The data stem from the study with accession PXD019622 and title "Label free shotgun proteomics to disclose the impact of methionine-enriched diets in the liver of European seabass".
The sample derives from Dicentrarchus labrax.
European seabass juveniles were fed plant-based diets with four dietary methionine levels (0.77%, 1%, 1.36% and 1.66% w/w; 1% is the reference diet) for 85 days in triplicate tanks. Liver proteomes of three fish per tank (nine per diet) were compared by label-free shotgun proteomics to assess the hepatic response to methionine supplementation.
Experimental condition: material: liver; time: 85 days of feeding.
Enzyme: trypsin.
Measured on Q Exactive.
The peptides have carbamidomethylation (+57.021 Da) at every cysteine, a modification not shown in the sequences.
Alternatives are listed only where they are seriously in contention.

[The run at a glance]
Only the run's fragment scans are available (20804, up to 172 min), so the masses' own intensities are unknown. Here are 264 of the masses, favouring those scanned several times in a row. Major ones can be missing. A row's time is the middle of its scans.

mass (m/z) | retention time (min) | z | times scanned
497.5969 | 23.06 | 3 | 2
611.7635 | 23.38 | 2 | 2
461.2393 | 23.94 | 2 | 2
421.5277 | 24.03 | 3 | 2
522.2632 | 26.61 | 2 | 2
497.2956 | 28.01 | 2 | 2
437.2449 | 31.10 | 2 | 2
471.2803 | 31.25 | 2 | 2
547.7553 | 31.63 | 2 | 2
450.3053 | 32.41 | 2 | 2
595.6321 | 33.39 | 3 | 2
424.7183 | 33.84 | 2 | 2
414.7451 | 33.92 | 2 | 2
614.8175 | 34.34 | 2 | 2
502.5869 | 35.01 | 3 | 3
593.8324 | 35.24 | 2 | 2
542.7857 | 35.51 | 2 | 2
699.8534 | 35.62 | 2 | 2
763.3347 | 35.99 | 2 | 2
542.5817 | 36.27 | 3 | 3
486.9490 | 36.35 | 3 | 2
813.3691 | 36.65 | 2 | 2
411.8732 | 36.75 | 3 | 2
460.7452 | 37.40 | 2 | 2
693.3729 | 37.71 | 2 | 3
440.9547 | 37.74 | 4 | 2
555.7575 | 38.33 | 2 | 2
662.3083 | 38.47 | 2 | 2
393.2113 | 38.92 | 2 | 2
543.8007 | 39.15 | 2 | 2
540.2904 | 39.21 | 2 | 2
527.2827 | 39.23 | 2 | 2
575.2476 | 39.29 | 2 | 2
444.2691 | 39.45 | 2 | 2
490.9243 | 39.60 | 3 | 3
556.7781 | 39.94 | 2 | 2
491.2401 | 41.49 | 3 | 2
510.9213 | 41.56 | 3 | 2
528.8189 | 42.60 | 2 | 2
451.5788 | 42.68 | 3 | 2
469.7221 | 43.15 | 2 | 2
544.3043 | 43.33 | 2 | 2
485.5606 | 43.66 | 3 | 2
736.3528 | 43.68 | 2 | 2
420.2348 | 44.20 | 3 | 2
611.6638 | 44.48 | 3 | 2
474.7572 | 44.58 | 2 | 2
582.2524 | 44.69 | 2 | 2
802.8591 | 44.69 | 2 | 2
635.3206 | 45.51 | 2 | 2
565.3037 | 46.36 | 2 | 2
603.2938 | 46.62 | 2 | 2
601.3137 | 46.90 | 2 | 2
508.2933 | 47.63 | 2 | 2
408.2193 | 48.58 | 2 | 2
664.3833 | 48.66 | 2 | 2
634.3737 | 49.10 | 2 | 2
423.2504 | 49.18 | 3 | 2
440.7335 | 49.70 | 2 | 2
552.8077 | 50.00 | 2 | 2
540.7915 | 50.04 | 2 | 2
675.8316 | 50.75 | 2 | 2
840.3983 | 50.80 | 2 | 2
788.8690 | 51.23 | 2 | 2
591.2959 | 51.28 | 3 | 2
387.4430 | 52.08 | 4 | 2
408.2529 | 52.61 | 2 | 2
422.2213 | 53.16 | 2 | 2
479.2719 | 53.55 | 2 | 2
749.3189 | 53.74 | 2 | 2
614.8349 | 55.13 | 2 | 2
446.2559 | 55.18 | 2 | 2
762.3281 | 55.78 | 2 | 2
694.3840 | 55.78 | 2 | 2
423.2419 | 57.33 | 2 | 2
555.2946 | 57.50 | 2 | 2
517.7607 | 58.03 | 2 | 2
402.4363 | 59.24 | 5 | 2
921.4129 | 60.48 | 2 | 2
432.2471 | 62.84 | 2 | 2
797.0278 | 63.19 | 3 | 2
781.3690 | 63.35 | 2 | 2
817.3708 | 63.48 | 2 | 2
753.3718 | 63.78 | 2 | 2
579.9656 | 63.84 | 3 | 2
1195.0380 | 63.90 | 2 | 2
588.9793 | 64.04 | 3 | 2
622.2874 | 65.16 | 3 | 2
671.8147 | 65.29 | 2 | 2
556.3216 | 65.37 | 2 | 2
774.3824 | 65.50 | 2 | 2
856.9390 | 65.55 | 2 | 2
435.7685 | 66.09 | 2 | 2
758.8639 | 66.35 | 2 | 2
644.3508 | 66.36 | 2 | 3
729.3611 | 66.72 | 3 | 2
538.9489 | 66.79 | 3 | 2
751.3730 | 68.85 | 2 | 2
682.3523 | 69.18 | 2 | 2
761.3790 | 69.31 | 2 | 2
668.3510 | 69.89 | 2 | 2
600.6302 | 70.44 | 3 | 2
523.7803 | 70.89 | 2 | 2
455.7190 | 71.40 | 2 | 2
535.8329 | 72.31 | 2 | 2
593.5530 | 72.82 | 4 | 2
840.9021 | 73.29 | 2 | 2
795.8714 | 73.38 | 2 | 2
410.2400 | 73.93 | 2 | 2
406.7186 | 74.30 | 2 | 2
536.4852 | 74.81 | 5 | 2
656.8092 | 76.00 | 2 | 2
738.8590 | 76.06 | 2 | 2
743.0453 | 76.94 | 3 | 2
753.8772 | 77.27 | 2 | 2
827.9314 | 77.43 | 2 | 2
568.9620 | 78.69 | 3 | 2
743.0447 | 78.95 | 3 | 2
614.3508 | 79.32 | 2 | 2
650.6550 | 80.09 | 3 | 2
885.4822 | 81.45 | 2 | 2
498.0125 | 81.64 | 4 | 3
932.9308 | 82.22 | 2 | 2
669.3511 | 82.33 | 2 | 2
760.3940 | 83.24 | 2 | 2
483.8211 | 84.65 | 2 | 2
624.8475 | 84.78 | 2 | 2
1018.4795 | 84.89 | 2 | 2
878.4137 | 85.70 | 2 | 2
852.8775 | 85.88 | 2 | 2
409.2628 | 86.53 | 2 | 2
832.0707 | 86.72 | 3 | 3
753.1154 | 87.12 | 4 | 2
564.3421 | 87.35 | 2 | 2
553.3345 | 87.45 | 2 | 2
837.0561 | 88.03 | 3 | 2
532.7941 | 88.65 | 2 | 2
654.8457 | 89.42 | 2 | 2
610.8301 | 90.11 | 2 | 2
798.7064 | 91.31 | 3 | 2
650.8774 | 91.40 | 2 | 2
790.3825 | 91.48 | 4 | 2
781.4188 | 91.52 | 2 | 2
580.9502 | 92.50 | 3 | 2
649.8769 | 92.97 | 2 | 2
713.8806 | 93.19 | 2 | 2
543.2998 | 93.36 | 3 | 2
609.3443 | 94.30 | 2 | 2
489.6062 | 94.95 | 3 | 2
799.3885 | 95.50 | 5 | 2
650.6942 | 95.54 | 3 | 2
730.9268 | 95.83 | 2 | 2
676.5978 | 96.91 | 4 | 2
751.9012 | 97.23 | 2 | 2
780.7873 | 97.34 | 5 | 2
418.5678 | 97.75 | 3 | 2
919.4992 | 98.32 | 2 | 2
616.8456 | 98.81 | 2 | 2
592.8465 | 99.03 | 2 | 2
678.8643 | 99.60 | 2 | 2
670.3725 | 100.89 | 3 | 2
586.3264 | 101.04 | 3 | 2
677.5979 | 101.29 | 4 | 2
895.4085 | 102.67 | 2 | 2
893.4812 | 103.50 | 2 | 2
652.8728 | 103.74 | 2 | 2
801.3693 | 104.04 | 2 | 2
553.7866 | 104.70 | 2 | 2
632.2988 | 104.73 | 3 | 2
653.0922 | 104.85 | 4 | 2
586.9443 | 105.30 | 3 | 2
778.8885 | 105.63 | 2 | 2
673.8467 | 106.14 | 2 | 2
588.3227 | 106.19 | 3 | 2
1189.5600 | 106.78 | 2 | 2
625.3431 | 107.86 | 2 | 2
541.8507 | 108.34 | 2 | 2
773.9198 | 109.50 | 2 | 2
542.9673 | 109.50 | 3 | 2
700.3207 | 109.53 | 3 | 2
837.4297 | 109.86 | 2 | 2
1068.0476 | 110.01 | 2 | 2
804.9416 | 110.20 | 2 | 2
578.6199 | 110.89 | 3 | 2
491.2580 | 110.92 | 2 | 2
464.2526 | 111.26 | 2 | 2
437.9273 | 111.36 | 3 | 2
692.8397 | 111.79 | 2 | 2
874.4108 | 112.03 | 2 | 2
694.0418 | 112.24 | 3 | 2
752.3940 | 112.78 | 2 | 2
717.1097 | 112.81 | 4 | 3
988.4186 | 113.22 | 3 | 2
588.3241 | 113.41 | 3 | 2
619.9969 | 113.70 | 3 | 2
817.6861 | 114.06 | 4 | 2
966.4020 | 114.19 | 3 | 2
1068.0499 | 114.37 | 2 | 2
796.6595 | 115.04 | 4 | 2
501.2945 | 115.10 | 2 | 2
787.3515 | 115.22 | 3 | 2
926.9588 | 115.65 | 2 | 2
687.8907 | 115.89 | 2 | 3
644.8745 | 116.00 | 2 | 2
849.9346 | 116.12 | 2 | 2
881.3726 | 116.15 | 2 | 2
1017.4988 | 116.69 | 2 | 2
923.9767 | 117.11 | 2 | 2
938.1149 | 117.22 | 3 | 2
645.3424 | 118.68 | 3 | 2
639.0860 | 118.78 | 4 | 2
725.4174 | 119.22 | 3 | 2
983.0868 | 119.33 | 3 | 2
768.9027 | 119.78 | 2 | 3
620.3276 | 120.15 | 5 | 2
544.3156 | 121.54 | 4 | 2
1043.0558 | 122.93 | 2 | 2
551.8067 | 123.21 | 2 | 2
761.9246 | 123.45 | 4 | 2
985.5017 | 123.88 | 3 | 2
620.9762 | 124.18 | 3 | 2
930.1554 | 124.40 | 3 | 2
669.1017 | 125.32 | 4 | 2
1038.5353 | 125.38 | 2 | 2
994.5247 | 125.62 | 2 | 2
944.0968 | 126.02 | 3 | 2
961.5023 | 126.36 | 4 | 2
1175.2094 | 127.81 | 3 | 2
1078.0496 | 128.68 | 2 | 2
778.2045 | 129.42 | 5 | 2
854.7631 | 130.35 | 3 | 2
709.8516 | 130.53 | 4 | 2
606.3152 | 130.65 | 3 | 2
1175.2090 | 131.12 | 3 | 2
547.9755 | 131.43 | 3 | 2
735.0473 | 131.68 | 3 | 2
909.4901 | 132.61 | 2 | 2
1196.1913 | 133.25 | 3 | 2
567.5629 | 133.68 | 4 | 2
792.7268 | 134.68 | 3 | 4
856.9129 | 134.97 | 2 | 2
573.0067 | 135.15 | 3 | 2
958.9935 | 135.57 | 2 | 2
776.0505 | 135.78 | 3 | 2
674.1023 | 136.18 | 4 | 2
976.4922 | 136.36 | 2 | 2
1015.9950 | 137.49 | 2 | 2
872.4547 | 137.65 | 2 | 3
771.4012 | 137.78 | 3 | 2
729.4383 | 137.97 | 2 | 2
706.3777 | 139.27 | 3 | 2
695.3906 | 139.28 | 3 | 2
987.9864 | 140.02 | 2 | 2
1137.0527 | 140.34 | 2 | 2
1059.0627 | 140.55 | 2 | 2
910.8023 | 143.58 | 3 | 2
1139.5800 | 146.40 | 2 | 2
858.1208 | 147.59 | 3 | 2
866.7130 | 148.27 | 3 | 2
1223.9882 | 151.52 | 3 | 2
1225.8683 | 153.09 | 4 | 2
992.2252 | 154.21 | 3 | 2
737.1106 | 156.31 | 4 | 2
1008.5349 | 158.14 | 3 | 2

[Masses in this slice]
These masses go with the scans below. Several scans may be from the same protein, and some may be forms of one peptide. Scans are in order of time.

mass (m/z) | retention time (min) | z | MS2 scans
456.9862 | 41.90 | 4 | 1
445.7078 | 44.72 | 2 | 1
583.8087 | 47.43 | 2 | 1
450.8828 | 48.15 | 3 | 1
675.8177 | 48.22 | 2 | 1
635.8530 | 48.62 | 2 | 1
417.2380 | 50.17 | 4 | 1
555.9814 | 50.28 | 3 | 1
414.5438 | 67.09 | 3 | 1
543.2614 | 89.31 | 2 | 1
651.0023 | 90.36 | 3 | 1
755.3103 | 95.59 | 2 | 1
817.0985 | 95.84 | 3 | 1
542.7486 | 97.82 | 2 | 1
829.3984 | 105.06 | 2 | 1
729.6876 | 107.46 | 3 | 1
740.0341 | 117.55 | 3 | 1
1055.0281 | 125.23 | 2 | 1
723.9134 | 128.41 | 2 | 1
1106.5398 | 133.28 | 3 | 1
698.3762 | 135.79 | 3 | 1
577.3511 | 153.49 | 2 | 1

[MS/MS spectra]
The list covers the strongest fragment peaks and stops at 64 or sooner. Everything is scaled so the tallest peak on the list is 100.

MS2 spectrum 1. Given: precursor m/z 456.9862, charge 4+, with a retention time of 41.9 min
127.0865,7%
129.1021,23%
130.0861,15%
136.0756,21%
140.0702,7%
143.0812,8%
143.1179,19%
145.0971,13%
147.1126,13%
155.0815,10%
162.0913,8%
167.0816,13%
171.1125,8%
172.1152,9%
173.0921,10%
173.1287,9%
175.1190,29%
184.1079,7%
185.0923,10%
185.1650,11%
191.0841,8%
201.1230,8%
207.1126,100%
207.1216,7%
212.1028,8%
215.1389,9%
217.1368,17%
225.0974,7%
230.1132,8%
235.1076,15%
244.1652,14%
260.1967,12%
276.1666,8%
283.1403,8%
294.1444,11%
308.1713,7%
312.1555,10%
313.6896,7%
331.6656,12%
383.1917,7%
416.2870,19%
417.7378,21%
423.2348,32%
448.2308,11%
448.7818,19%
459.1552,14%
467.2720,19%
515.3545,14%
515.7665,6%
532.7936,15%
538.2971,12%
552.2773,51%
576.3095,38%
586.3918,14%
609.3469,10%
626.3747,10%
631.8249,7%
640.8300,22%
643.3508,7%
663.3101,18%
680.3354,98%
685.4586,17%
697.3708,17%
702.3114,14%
Explained peaks: 145.10: a2; 155.08: b2-H2O; 173.09: b2; 175.12: y1; 276.17: y2; 283.14: b3-H2O; 308.17: int(VAH); 313.69: y5^2; 417.74: y7^2; 467.27: y8^2; 532.79: y9^2; 576.31: y10^2; 609.35: y5-NH3; 626.37: y5; 631.82: y11-H2O^2; 640.83: y11^2; 697.37: y12^2
Hits:
1) ATQMLESMVAHPRPTR	99%

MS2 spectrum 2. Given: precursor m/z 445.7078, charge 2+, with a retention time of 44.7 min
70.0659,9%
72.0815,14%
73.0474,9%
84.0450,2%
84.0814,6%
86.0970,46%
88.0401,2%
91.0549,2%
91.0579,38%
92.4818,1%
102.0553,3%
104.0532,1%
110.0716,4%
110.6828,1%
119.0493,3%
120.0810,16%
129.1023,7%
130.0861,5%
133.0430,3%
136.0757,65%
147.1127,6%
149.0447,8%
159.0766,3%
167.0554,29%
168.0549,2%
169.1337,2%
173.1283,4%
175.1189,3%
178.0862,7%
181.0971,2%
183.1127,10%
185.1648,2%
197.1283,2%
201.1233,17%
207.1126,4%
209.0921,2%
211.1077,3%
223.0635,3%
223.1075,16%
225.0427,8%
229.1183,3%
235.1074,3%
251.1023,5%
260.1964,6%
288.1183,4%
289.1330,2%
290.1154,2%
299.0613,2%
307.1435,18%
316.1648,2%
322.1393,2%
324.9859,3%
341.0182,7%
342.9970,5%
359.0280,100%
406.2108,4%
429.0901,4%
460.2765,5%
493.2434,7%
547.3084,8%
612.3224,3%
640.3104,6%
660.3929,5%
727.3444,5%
Explained peaks: 72.08: Imm-V; 84.08: Imm-K-NH3; 120.08: Imm-F; 129.10: y1-H2O; 130.09: y1-NH3; 133.04: Imm-C(cam); 136.08: Imm-Y; 147.11: y1; 223.11: a2; 251.10: b2; 289.13: y2-H2O; 290.12: y2-NH3; 307.14: y2; 322.14: int(SFS); 406.21: y3; 493.24: y4; 640.31: y5; 727.34: y6
Hits:
1) YSFSVCK	99%

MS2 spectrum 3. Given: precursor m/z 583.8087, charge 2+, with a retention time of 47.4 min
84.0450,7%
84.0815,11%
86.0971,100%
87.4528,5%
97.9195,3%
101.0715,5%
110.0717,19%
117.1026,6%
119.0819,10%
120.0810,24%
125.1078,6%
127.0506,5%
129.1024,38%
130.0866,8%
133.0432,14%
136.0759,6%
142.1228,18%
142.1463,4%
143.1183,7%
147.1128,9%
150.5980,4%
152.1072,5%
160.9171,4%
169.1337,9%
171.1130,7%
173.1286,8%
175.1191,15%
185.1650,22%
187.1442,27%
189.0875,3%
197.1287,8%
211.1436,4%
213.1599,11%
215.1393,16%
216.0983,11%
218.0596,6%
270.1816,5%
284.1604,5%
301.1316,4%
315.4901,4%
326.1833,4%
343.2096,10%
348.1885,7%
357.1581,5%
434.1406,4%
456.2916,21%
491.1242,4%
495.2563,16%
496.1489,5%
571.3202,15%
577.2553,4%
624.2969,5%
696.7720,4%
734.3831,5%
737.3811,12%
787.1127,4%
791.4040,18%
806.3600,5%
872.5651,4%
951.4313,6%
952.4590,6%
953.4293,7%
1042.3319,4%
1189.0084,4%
Explained peaks: 84.05: Imm-E-H2O; 84.08: Imm-K-NH3; 86.10: Imm-L/I; 101.07: Imm-Q; 120.08: Imm-F; 129.10: y1-H2O; 130.09: y1-NH3; 147.11: y1; 187.14: a2; 197.13: b2-H2O; 215.14: b2; 284.16: b3-H2O; 348.19: y3; 495.26: y4; 624.30: y5; 737.38: y6
Hits:
1) LTSQLEFSNK	99%

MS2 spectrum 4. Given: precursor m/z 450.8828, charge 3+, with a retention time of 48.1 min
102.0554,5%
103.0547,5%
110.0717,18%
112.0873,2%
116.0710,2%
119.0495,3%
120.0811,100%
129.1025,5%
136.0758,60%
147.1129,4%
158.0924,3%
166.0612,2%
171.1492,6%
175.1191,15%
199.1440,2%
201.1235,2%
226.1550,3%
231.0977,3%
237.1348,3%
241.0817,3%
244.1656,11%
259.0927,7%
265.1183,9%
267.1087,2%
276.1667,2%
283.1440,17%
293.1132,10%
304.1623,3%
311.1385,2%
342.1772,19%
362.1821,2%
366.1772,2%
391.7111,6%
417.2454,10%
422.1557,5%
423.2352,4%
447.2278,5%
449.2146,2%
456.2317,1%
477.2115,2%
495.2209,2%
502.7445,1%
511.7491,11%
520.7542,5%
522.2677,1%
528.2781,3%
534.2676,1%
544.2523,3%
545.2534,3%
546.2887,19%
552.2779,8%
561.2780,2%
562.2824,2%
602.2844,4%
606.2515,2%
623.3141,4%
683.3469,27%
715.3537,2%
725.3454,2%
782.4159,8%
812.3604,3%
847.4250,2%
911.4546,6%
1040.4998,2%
Explained peaks: 102.06: Imm-E; 110.07: Imm-H; 112.09: Imm-R-NH3; 120.08: Imm-F; 136.08: Imm-Y; 158.09: y1-NH3; 175.12: y1; 231.10: int(EE-CO); 237.13: int(VH); 241.08: int(EE-H2O); 259.09: int(EE); 265.12: int(YE-CO); 267.11: int(HE); 283.14: a2; 293.11: int(YE); 304.16: y2; 311.14: b2; 342.18: y5^2; 366.18: int(EVH); 391.71: y6^2; 417.25: y3; 422.16: int(YEE); 447.23: y7-H2O^2; 456.23: y7^2; 495.22: int(EEVH); 511.75: y8-H2O^2; 520.75: y8^2; 528.28: y4-H2O; 546.29: y4; 602.28: y9^2; 683.35: y5; 782.42: y6; 911.45: y7; 1040.50: y8
Hits:
1) FYEEVHELER	99%
Likely interfering peptide: KGNFNYAEFTR, charge 3, m/z 449.55; its peaks: 276.17: y2; 423.24: y3; 552.28: y4; 561.28: b5; 623.31: y5

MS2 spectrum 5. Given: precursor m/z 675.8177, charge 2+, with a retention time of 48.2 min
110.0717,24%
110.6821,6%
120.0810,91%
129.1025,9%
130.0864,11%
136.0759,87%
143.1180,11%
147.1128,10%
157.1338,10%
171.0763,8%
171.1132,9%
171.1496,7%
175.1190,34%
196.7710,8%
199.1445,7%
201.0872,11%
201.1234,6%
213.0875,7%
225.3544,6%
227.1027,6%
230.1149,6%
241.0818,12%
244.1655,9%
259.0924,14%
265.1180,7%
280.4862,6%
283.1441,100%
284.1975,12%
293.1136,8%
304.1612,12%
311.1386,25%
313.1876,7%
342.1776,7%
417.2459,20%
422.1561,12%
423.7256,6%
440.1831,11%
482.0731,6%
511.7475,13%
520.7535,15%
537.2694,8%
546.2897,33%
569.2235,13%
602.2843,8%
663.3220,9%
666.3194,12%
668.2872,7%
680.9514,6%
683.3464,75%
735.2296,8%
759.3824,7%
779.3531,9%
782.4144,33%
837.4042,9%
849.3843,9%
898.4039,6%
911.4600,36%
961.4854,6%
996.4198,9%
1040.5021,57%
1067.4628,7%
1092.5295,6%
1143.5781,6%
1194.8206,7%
Same neutral mass as scan 4, in a different charge state and at about the same time. Shared peaks include scan 4's y4, y5, y5^2, y6, y7, y8, y8^2 and y9^2.
Explained peaks: 110.07: Imm-H; 120.08: Imm-F; 136.08: Imm-Y; 175.12: y1; 241.08: int(EE-H2O); 259.09: int(EE); 265.12: int(YE-CO); 283.14: a2; 293.11: int(YE); 304.16: y2; 311.14: b2; 342.18: y5^2; 417.25: y3; 422.16: int(YEE); 440.18: b3; 511.75: y8-H2O^2; 520.75: y8^2; 546.29: y4; 569.22: b4; 602.28: y9^2; 666.32: y5-NH3; 668.29: b5; 683.35: y5; 782.41: y6; 911.46: y7; 1040.50: y8
Hits:
1) FYEEVHELER	99%

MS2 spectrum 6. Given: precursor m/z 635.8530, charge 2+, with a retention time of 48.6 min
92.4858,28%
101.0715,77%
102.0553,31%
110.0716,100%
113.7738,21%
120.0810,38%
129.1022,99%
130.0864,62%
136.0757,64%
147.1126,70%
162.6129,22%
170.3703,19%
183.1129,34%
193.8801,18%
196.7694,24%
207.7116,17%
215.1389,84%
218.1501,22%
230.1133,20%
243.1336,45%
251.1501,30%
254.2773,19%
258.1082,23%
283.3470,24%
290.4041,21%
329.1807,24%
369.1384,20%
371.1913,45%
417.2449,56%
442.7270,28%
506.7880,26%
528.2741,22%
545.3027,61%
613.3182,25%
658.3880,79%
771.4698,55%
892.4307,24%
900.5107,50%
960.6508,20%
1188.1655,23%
Explained peaks: 101.07: Imm-Q; 102.06: Imm-E; 129.10: y1-H2O; 130.09: y1-NH3; 147.11: y1; 215.14: a2; 218.15: y2; 230.11: int(EQ-CO); 243.13: b2; 258.11: int(EQ); 329.18: y3-NH3; 371.19: b3; 417.24: y4; 528.27: y5-NH3; 545.30: y5; 613.32: b5; 658.39: y6; 771.47: y7; 900.51: y8
Hits:
1) LEQELLQAQAK	99%

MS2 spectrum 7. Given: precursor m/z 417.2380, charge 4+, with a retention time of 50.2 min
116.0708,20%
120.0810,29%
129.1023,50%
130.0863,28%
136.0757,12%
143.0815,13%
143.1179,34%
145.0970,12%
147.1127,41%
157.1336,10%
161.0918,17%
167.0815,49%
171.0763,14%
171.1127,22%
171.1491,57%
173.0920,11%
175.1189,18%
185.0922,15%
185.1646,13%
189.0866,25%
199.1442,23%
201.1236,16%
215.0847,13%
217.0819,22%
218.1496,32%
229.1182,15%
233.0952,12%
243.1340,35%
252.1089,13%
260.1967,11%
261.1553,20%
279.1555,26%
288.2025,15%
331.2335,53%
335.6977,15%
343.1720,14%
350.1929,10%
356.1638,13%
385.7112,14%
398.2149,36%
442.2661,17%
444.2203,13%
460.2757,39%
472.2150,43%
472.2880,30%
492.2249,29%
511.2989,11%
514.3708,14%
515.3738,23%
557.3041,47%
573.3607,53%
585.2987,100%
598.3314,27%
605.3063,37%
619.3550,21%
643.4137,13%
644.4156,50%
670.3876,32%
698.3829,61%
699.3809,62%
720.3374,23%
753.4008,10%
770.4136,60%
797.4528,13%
Explained peaks: 129.10: y1-H2O; 130.09: y1-NH3; 147.11: y1; 261.16: y2; 343.17: b3; 350.19: y6^2; 385.71: y7^2; 398.21: y3; 444.22: a4; 472.22: b4; 511.30: y4; 557.30: a5; 585.30: b5; 598.33: y5; 670.39: a6; 698.38: b6; 699.38: y6; 770.41: y7; 797.45: b7
Hits:
1) ADRELIVVATSIHNK	99%

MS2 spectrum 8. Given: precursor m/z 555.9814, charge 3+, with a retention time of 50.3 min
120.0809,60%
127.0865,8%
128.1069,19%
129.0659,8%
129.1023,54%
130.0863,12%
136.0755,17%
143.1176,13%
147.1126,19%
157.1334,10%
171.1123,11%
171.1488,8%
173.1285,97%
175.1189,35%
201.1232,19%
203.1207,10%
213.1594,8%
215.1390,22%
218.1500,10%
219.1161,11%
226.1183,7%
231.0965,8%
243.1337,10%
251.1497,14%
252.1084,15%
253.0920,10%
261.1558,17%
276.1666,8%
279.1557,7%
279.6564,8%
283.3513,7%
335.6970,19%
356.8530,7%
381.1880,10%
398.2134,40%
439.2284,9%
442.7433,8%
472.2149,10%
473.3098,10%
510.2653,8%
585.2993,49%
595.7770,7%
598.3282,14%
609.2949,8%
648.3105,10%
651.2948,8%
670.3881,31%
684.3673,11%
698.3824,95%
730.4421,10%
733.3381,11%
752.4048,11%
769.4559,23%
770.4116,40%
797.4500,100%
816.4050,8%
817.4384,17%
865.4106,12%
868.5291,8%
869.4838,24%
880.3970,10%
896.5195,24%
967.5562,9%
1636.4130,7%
Same neutral mass as scan 7, at another charge and at about the same time. Recurring here: that scan's b5, b6, b7, y1, y2, y3, y5 and y7.
Explained peaks: 129.10: y1-H2O; 130.09: y1-NH3; 147.11: y1; 261.16: y2; 381.19: y3-NH3; 398.21: y3; 439.23: int(TSIH); 472.21: b4; 585.30: b5; 598.33: y5; 670.39: a6; 698.38: b6; 752.40: y7-H2O; 769.46: a7; 770.41: y7; 797.45: b7; 868.53: a8; 869.48: y8; 896.52: b8; 967.56: b9
Hits:
1) ADRELIVVATSIHNK	99%

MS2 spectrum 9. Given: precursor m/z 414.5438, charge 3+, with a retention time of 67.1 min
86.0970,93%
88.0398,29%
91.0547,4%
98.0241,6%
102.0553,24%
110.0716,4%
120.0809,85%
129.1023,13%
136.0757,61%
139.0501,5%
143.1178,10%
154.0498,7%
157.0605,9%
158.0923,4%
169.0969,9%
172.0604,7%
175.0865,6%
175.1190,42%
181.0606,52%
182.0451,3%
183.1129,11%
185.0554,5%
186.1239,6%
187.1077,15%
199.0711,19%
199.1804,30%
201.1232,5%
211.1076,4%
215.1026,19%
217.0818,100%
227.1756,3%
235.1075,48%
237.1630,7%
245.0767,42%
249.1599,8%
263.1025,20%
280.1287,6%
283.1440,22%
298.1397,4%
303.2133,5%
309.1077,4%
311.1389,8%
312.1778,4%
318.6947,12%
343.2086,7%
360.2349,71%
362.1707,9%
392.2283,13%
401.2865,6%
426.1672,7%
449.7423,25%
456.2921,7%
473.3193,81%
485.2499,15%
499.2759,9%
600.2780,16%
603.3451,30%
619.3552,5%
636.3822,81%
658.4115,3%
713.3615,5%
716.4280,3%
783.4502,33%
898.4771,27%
Explained peaks: 86.10: Imm-L/I; 88.04: a1; 102.06: Imm-E; 120.08: Imm-F; 136.08: Imm-Y; 158.09: y1-NH3; 175.12: y1; 186.12: int(GK); 187.11: int(VD-CO); 215.10: int(VD); 217.08: a2; 235.11: int(DF-CO); 237.16: y4^2; 245.08: b2; 263.10: int(DF); 283.14: int(FY-CO); 303.21: y2; 311.14: int(FY); 318.69: y5^2; 343.21: y3-NH3; 360.23: y3; 362.17: int(VDF); 392.23: y6^2; 426.17: int(DFY); 449.74: y7^2; 456.29: y4-NH3; 473.32: y4; 499.28: y8^2; 619.36: y5-NH3; 636.38: y5; 783.45: y6; 898.48: y7
Hits:
1) DEVDFYLGKR	99%

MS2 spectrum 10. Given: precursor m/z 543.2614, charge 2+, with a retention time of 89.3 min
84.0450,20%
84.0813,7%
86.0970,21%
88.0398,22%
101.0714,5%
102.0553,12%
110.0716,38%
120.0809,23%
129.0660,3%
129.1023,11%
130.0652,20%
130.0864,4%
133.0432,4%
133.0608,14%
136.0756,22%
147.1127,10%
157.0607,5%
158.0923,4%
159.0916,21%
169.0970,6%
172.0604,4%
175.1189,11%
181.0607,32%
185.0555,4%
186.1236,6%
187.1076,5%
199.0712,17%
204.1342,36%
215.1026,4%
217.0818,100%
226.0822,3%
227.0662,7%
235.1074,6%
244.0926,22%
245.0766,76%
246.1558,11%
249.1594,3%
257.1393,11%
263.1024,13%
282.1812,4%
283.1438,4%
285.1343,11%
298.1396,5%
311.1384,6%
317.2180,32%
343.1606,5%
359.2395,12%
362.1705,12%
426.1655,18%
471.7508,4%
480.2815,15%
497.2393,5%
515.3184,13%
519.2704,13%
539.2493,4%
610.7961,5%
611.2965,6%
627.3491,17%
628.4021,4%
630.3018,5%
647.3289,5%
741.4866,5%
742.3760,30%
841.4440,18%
Against scan 9, the neutral mass is about 156.10 Da lighter. The peaks in common include scan 9's b2. Shifted by that mass: that scan's y2 to 147.11 (y1 here), y3 to 204.13 (y2 here), y4 to 317.22 (y3 here), y5 to 480.28 (y4 here), y6 to 627.35 (y5 here).
Explained peaks: 84.05: Imm-E-H2O; 84.08: Imm-K-NH3; 86.10: Imm-L/I; 88.04: a1; 102.06: Imm-E; 120.08: Imm-F; 129.10: y1-H2O; 130.09: y1-NH3; 136.08: Imm-Y; 147.11: y1; 186.12: y2-H2O; 187.11: y2-NH3; 204.13: y2; 215.10: int(VD); 217.08: a2; 227.07: b2-H2O; 235.11: int(DF-CO); 245.08: b2; 263.10: int(DF); 283.14: int(FY-CO); 311.14: int(FY); 317.22: y3; 362.17: int(VDF); 426.17: int(DFY); 480.28: y4; 539.25: int(DFYL); 627.35: y5; 742.38: y6; 841.44: y7
Hits:
1) DEVDFYLGK	99%

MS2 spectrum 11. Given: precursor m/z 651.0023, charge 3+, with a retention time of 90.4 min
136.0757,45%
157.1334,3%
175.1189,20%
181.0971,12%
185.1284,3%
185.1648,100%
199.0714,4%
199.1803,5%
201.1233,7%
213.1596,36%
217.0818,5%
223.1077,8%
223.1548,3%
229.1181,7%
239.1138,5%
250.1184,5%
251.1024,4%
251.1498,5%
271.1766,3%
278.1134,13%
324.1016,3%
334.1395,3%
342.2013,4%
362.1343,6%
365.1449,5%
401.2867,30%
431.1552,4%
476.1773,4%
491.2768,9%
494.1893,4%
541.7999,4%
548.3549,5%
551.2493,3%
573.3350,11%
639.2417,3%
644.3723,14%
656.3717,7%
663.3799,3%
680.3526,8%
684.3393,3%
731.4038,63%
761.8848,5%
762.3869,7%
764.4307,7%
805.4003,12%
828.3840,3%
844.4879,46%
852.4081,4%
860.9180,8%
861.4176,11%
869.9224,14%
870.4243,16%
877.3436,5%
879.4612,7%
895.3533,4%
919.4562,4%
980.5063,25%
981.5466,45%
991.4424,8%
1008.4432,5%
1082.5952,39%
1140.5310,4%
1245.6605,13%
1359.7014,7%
Explained peaks: 136.08: Imm-Y; 175.12: y1; 185.16: a2; 199.07: int(ES-H2O); 201.12: int(LS); 213.16: b2; 217.08: int(ES); 223.11: int(SY-CO); 223.15: int(HL-CO); 229.12: int(VE); 239.11: int(TH); 250.12: int(YN-CO); 251.10: int(SY); 251.15: int(HL); 271.18: y2-NH3; 278.11: int(YN); 342.20: b3; 365.14: int(SYN); 401.29: y3; 491.28: y9^2; 494.19: int(ESYN); 541.80: y10^2; 573.34: y5; 644.37: y6; 680.35: y12^2; 731.40: y7; 761.88: y13^2; 762.39: y13^2 13C; 805.40: y14^2; 844.49: y8; 860.92: y15-H2O^2; 861.42: y15-NH3^2; 869.92: y15^2; 870.42: y15^2 13C; 919.46: y16^2; 981.55: y9; 1082.60: y10; 1245.66: y11; 1359.70: y12
Hits:
1) IVESYNYTHLSAGDLLR	99%

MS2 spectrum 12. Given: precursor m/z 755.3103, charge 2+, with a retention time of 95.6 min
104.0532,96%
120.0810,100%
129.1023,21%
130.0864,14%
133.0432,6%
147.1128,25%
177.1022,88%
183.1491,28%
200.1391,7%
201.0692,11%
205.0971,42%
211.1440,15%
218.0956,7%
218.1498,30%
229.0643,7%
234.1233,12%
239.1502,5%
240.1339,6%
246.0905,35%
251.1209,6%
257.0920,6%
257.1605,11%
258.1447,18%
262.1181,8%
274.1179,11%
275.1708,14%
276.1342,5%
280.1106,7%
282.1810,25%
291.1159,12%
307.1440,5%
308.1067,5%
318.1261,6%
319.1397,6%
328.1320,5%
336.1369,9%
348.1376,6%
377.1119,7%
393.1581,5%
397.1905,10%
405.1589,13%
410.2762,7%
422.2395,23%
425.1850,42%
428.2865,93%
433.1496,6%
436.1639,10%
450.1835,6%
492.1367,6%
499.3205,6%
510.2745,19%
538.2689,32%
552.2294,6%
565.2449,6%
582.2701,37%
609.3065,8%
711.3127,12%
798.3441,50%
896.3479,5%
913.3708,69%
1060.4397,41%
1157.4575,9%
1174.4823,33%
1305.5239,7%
Explained peaks: 104.05: Imm-M; 120.08: Imm-F; 129.10: y1-H2O; 130.09: y1-NH3; 133.04: Imm-C(cam); 147.11: y1; 177.10: a2; 205.10: b2; 218.10: int(MN-CO); 234.12: int(NF-CO); 246.09: int(MN); 257.16: y2-H2O; 258.14: y2-NH3; 262.12: int(NF); 275.17: y2; 276.13: int(FQ); 280.11: int(CF-CO); 308.11: int(CF); 318.13: b3-H2O; 336.14: b3; 377.11: int(SEC); 393.16: int(FMN); 422.24: y3; 433.15: b4-NH3; 436.16: int(CFQ); 450.18: b4; 492.14: int(DSEC); 565.24: y4-NH3; 582.27: y4; 711.31: y5; 798.34: y6; 896.35: y7-NH3; 913.37: y7; 1060.44: y8; 1157.46: y9-NH3; 1174.48: y9; 1305.52: y10
Hits:
1) GFMNFDSECFQK	99%

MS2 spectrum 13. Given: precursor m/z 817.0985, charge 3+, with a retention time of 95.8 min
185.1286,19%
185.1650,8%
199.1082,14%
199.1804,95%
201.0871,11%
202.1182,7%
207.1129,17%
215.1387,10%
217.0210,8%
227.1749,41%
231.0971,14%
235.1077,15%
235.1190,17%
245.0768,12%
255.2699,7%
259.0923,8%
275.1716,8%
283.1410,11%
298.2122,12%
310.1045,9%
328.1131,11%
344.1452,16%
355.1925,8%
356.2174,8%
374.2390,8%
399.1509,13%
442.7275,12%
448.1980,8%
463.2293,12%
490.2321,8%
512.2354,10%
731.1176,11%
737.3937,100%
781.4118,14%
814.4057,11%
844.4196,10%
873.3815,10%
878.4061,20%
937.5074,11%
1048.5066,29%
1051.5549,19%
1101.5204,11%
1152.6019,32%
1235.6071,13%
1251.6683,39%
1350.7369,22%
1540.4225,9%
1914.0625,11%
Explained peaks: 185.13: int(AI); 199.18: a2; 227.17: b2; 231.10: int(EE-CO); 235.12: int(PH); 245.08: int(DE); 259.09: int(EE); 275.17: y2; 298.21: int(VVV); 344.15: int(DEV); 356.22: b3; 374.24: y3; 463.23: int(VPHE); 737.39: y6; 781.41: y14-NH3^2; 937.51: y8; 1051.55: y9; 1152.60: y10; 1251.67: y11; 1350.74: y12
Hits:
1) LIEESAIDEVVVTNTVPHEVQK	90%

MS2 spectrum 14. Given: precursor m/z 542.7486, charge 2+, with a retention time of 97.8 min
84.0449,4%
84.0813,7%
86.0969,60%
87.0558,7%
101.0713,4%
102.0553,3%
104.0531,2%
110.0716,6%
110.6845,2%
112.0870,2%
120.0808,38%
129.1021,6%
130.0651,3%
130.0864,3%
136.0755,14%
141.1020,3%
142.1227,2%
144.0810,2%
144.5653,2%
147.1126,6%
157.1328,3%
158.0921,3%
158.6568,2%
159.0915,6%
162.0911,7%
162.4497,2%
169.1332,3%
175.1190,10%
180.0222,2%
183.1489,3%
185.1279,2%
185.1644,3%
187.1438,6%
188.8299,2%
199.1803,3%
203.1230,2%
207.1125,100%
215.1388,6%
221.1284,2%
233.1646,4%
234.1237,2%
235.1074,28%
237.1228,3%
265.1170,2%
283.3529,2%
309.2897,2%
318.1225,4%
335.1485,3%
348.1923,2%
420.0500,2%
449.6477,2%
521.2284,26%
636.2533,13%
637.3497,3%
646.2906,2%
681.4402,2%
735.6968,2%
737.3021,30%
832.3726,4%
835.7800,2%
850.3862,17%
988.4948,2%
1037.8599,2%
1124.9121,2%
Explained peaks: 86.10: Imm-L/I; 112.09: Imm-R-NH3; 120.08: Imm-F; 158.09: y1-NH3; 159.09: Imm-W; 175.12: y1; 187.14: int(LT-CO); 207.11: a2; 215.14: int(LT); 235.11: b2; 318.12: y2-NH3; 335.15: y2; 348.19: b3; 521.23: y3; 636.25: y4; 737.30: y5; 832.37: y6-H2O; 850.39: y6
Hits:
1) SFLTDWCR	99%

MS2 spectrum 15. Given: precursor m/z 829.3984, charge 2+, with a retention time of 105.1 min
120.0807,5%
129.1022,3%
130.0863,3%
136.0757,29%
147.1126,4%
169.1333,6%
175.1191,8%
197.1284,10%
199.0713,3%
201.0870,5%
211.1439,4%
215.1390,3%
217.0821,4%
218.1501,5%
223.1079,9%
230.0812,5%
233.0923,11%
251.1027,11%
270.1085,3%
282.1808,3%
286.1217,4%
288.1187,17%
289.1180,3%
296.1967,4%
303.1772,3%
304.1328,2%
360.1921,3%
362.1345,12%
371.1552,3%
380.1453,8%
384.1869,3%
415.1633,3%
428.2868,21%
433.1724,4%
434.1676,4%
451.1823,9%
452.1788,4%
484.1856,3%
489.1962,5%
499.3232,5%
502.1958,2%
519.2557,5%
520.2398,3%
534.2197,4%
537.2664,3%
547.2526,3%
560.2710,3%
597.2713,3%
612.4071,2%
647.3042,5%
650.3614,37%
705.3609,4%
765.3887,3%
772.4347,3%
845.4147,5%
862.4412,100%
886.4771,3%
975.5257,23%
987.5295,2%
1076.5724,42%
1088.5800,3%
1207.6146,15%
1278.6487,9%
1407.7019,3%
Explained peaks: 120.08: Imm-F; 136.08: Imm-Y; 175.12: y1; 197.13: int(TL-H2O); 199.07: int(SE-H2O); 201.09: int(EA); 211.14: int(LP); 215.14: int(TL); 217.08: int(SE); 223.11: a2; 233.09: b2-H2O; 251.10: b2; 270.11: int(SEA-H2O); 286.12: int(AMT-H2O); 288.12: int(SEA); 303.18: y2; 304.13: int(AMT); 362.13: b3-H2O; 380.15: b3; 433.17: b4-H2O; 451.18: b4; 560.27: int(PDSFI); 650.36: y5; 765.39: y6; 845.41: y7-NH3; 862.44: y7; 975.53: y8; 1076.57: y9; 1207.61: y10; 1278.65: y11; 1407.70: y12
Hits:
1) YSEAMTLPDSFIQR	99%

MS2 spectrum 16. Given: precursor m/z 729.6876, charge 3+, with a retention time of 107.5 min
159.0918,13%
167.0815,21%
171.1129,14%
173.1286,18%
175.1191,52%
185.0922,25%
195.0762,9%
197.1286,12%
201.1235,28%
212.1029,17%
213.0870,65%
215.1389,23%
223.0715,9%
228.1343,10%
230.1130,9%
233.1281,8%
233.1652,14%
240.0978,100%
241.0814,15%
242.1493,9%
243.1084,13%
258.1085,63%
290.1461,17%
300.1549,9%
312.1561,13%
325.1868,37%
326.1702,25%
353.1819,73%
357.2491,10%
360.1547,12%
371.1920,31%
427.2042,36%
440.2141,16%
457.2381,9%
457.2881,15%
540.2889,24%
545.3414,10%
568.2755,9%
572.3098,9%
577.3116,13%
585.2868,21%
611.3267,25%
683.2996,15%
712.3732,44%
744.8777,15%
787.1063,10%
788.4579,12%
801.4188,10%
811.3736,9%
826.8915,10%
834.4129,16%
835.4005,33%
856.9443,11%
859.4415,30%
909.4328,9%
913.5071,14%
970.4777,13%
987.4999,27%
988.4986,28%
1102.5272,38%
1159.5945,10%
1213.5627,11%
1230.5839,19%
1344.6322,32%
Explained peaks: 175.12: y1; 185.09: int(PD-CO); 213.09: int(PD); 228.13: int(LN); 230.11: a2; 240.10: b2-H2O; 241.08: b2-NH3; 242.15: int(QL); 243.11: int(NQ); 258.11: b2; 290.15: y2; 326.17: int(PDL); 353.18: b3-H2O; 360.15: int(FPD); 371.19: b3; 427.20: y3; 440.21: int(PDLN); 540.29: y4; 568.28: int(PDLNQ); 611.33: y5; 683.30: int(PDLNQD); 712.37: y6; 826.89: y14-NH3^2; 835.40: y14^2; 859.44: y7; 970.48: y8-NH3; 987.50: y8; 988.50: y8 13C; 1102.53: y9; 1213.56: y10-NH3; 1230.58: y10; 1344.63: y11
Hits:
1) EQLFPDLNQDQFTALHDR	99%

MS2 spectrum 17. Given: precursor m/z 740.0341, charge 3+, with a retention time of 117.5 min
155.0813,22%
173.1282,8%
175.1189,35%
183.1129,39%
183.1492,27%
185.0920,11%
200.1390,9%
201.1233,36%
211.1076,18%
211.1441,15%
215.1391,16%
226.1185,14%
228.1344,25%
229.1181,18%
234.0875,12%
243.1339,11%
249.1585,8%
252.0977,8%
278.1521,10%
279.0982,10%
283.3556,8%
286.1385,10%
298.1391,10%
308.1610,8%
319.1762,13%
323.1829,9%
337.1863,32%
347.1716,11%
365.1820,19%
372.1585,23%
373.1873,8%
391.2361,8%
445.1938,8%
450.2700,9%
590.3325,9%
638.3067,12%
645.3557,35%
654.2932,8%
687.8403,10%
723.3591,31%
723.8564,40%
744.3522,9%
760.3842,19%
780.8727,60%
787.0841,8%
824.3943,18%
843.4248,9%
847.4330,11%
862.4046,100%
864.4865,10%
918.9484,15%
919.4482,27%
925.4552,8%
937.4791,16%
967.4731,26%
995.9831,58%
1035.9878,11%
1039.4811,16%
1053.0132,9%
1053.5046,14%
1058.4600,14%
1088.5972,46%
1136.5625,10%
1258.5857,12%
Explained peaks: 155.08: int(GP); 173.13: int(SI-CO); 175.12: y1; 183.11: int(SI-H2O); 183.15: int(PL-CO); 200.14: a2; 201.12: int(SI); 211.11: b2-NH3; 211.14: int(PL); 228.13: b2; 279.10: int(YD); 286.14: int(DAV); 323.18: y4^2; 365.18: b4-NH3; 638.31: y10^2; 645.36: y4; 687.84: y11^2; 723.36: y12^2; 723.86: y12^2 13C; 760.38: y5; 780.87: y13^2; 862.40: y14^2; 918.95: y15^2; 919.45: y15^2 13C; 967.47: y16^2; 995.98: y17^2; 1053.01: y18^2; 1058.46: y8-NH3; 1258.59: y10-NH3
Hits:
1) LNGPLYDAVSIAEDDQWRR	99%

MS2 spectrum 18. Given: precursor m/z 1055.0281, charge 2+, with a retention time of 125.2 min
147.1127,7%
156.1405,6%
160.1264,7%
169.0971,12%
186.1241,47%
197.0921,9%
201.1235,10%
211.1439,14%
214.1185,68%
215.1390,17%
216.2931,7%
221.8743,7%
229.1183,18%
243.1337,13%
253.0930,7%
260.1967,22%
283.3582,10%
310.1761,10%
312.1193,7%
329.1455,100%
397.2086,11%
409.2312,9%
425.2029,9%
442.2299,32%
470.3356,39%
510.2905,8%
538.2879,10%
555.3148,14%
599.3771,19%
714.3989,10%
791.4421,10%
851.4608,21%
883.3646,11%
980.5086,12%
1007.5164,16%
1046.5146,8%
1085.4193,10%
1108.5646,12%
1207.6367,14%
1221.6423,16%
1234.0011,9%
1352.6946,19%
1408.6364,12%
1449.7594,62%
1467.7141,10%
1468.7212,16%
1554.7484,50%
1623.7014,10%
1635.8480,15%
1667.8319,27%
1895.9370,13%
Explained peaks: 147.11: y1; 186.12: a2; 197.09: b2-NH3; 201.12: int(LS); 211.14: int(PI); 214.12: b2; 229.12: int(DL); 253.09: int(HD); 260.20: y2; 312.12: b3-NH3; 329.15: b3; 425.20: b4-NH3; 442.23: b4; 470.34: y4; 538.29: b5-NH3; 555.31: b5; 599.38: y5; 714.40: y6; 851.46: y7; 980.51: y8; 1046.51: precursor-NH3^2; 1108.56: y9; 1221.64: y10; 1352.69: y11; 1467.71: y12; 1468.72: y12 13C; 1554.75: y13; 1667.83: y14; 1895.94: y16
Hits:
1) NVDLLSDMLQEHDEPILK	99%

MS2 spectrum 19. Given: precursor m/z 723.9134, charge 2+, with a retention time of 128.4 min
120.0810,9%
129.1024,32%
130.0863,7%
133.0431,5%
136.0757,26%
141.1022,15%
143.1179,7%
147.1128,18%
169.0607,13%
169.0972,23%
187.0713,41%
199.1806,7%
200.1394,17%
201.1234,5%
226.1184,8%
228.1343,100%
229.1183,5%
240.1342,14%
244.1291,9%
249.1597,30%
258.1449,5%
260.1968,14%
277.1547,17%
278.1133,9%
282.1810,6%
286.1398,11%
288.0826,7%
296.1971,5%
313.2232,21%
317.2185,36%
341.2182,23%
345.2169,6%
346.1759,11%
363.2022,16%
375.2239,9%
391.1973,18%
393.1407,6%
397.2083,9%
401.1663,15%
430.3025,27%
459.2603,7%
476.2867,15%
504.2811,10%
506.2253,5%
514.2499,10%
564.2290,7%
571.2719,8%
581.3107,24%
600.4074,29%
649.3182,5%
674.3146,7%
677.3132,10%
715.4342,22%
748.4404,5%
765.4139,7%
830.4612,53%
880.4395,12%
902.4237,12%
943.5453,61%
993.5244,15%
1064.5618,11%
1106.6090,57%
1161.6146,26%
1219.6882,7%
Explained peaks: 129.10: y1-H2O; 130.09: y1-NH3; 136.08: Imm-Y; 147.11: y1; 200.14: a3; 201.12: int(ID-CO); 228.13: b3; 229.12: int(ID); 249.16: int(IY-CO); 260.20: y2; 277.15: int(IY); 288.08: int(DDG); 313.22: a4; 317.22: y3; 341.22: b4; 401.17: int(IDDG); 430.30: y4; 476.29: a5; 504.28: b5; 600.41: y6; 715.43: y7; 830.46: y8; 943.55: y9; 1106.61: y10; 1219.69: y11
Hits:
1) GGIIYIDDGLIGLK	99%
Likely interfering peptide: EGVPALDNYLDKL, charge 2, m/z 723.88; its peaks: 187.07: b2; 286.14: b3; 375.22: y3; 765.41: y6; 880.44: y7; 993.52: y8; 1064.56: y9; 1161.61: y10

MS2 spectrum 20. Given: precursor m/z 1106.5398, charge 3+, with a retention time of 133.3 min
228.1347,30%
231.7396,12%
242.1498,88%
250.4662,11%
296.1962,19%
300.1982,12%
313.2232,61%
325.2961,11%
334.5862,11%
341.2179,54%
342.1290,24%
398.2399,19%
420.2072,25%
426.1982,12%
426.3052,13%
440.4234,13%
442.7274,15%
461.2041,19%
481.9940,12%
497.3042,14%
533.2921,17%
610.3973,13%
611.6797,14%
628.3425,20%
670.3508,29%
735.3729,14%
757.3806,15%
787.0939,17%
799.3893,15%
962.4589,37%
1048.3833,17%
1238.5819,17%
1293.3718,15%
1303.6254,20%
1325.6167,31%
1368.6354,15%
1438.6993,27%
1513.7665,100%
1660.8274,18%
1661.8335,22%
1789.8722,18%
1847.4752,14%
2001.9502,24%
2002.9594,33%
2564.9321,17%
Explained peaks: 228.13: int(IN); 242.15: b3; 313.22: a4; 341.22: b4; 342.13: int(PDE); 420.21: y4; 533.29: y5; 610.40: b7; 670.35: y6; 757.38: y13^2; 799.39: y7; 962.46: y8; 1303.63: y11; 1513.77: y13; 1660.83: y14; 1661.83: y14 13C; 1789.87: y15; 2001.95: y17; 2002.96: y17 13C
Hits:
1) LGAVLGVNYAEDNPDEFPINNIYEHLGSEK	90%

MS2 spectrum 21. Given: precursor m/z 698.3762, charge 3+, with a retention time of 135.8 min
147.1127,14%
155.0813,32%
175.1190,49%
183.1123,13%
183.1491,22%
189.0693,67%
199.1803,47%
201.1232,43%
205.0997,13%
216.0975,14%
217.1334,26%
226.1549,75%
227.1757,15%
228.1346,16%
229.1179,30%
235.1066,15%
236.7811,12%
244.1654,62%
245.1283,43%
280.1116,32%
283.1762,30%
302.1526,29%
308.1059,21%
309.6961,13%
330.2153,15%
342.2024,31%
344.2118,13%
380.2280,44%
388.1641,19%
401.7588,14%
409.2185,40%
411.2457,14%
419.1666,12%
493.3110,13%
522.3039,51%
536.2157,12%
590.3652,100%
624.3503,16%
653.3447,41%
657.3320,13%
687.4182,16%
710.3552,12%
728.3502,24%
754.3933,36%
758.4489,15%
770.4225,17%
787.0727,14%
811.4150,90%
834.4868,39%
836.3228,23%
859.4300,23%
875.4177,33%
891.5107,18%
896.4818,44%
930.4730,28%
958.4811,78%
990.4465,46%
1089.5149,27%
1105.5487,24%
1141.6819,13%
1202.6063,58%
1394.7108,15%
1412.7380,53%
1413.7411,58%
Explained peaks: 175.12: y1; 189.07: b2; 283.18: int(GPK); 302.15: b3; 380.23: int(PGPK); 409.22: y3; 522.30: y4; 590.37: int(PGPKPI); 653.34: y5; 754.39: y6; 811.42: y7; 891.51: b9; 896.48: y16^2; 958.48: y8; 1105.55: y9; 1202.61: y10; 1412.74: y12; 1413.74: y12 13C
Hits:
1) MGIPGPKPIPFFGTMLAYR	99%
Likely interfering peptide: CFLDGNELTLADCNLLPK, charge 3, m/z 698.34; its peaks: 147.11: y1; 244.17: y2; 308.11: b2; 536.22: b4; 836.32: b7; 859.43: y7; 930.47: y8

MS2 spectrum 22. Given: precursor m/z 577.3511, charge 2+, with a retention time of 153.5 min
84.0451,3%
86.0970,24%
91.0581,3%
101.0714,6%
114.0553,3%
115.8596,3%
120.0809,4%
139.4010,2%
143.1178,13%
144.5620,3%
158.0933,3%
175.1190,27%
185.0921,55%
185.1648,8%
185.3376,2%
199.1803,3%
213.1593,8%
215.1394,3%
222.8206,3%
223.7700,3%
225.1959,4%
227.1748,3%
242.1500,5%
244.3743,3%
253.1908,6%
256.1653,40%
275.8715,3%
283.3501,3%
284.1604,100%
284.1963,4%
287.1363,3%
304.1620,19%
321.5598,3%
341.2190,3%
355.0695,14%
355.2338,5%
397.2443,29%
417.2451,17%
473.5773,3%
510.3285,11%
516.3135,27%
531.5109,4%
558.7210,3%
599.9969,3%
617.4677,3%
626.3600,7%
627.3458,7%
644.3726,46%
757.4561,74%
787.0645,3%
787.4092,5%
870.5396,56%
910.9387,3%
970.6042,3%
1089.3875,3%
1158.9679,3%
Explained peaks: 84.05: Imm-E-H2O; 86.10: Imm-L/I; 101.07: Imm-Q; 114.06: b1; 158.09: y1-NH3; 175.12: y1; 185.09: b2; 185.16: int(VL-CO); 199.18: int(LL-CO); 213.16: int(VL); 227.17: int(LL); 242.15: int(LQ); 256.17: a3; 284.16: b3; 284.20: int(AVL); 287.14: y2-NH3; 304.16: y2; 341.22: int(LQV); 355.23: int(LLQ); 397.24: b4; 417.25: y3; 510.33: b5; 516.31: y4; 626.36: y5-H2O; 627.35: y5-NH3; 644.37: y5; 757.46: y6; 870.54: y7
Hits:
1) (ac)-AAVLLQVLER	99%

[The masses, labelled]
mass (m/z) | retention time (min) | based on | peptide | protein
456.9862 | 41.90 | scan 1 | ATQMLESMVAHPRPTR | pklr
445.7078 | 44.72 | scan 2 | YSFSVCK | Cytochrome P450 3A (A0EPJ8)
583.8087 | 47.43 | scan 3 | LTSQLEFSNK | Translocated promoter region a, nuclear basket protein (A0A8P4GGC1)
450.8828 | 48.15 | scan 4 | FYEEVHELER | nap1l1
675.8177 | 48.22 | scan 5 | FYEEVHELER | nap1l1
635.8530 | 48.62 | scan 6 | LEQELLQAQAK | Translocated promoter region a, nuclear basket protein (A0A8P4GGC1)
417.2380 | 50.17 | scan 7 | ADRELIVVATSIHNK | si:ch211-175m2.5
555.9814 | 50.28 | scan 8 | ADRELIVVATSIHNK | si:ch211-175m2.5
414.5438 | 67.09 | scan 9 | DEVDFYLGKR | Large ribosomal subunit protein eL33 (A0A8C4F476)
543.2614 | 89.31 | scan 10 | DEVDFYLGK | Large ribosomal subunit protein eL33 (A0A8C4F476)
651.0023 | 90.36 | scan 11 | IVESYNYTHLSAGDLLR | CMPK1
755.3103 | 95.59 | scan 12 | GFMNFDSECFQK | Cytochrome P450 3A (A0EPJ8)
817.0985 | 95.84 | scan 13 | LIEESAIDEVVVTNTVPHEVQK | Ribose-phosphate pyrophosphokinase N-terminal domain-containing protein (A0A8C4DF07)
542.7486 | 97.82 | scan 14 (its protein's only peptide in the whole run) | SFLTDWCR | Large ribosomal subunit protein mL44 (A0A8C4DIH5) (rests on one peptide)
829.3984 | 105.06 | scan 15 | YSEAMTLPDSFIQR | pklr
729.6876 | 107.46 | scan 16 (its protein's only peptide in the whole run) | EQLFPDLNQDQFTALHDR | commd1 (rests on one peptide)
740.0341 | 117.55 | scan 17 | LNGPLYDAVSIAEDDQWRR | Cytochrome P450 3A (A0EPJ8)
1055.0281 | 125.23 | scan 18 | NVDLLSDMLQEHDEPILK | nap1l1
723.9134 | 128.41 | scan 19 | GGIIYIDDGLIGLK | pklr
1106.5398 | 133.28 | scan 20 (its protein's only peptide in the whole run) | LGAVLGVNYAEDNPDEFPINNIYEHLGSEK | Caspase-1 (A0A8C4GGP4) (rests on one peptide)
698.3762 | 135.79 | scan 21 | MGIPGPKPIPFFGTMLAYR | Cytochrome P450 3A (A0EPJ8)
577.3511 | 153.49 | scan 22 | (ac)-AAVLLQVLER | Translocated promoter region a, nuclear basket protein (A0A8P4GGC1)

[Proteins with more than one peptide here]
- Scans 1, 15 and 19: 3 peptides of Pyruvate kinase (pklr, A0A8C4GJQ6). These scans cover residues 47-60, 216-229 and 373-388 of its 577 residues.
- Scans 2, 12, 17 and 21: 4 peptides of Cytochrome P450 3A (A0EPJ8). These scans cover residues 36-54, 56-67, 110-128 and 466-472 of its 504 residues.
- Scans 3, 6 and 22: 3 peptides of Translocated promoter region a, nuclear basket protein (LOC127363989, A0A8P4GGC1). These scans cover residues 13-22, 716-725 and 1306-1316 of its 2549 residues.
- Scans 4, 5 and 18: 2 peptides of Nucleosome assembly protein 1-like 1 (nap1l1, A0A8C4DS60). These scans cover residues 130-139 and 216-233 of its 429 residues.
- Scans 9 and 10: 2 peptides of Large ribosomal subunit protein eL33 (A0A8C4F476). These scans cover residues 116-125 of its 189 residues.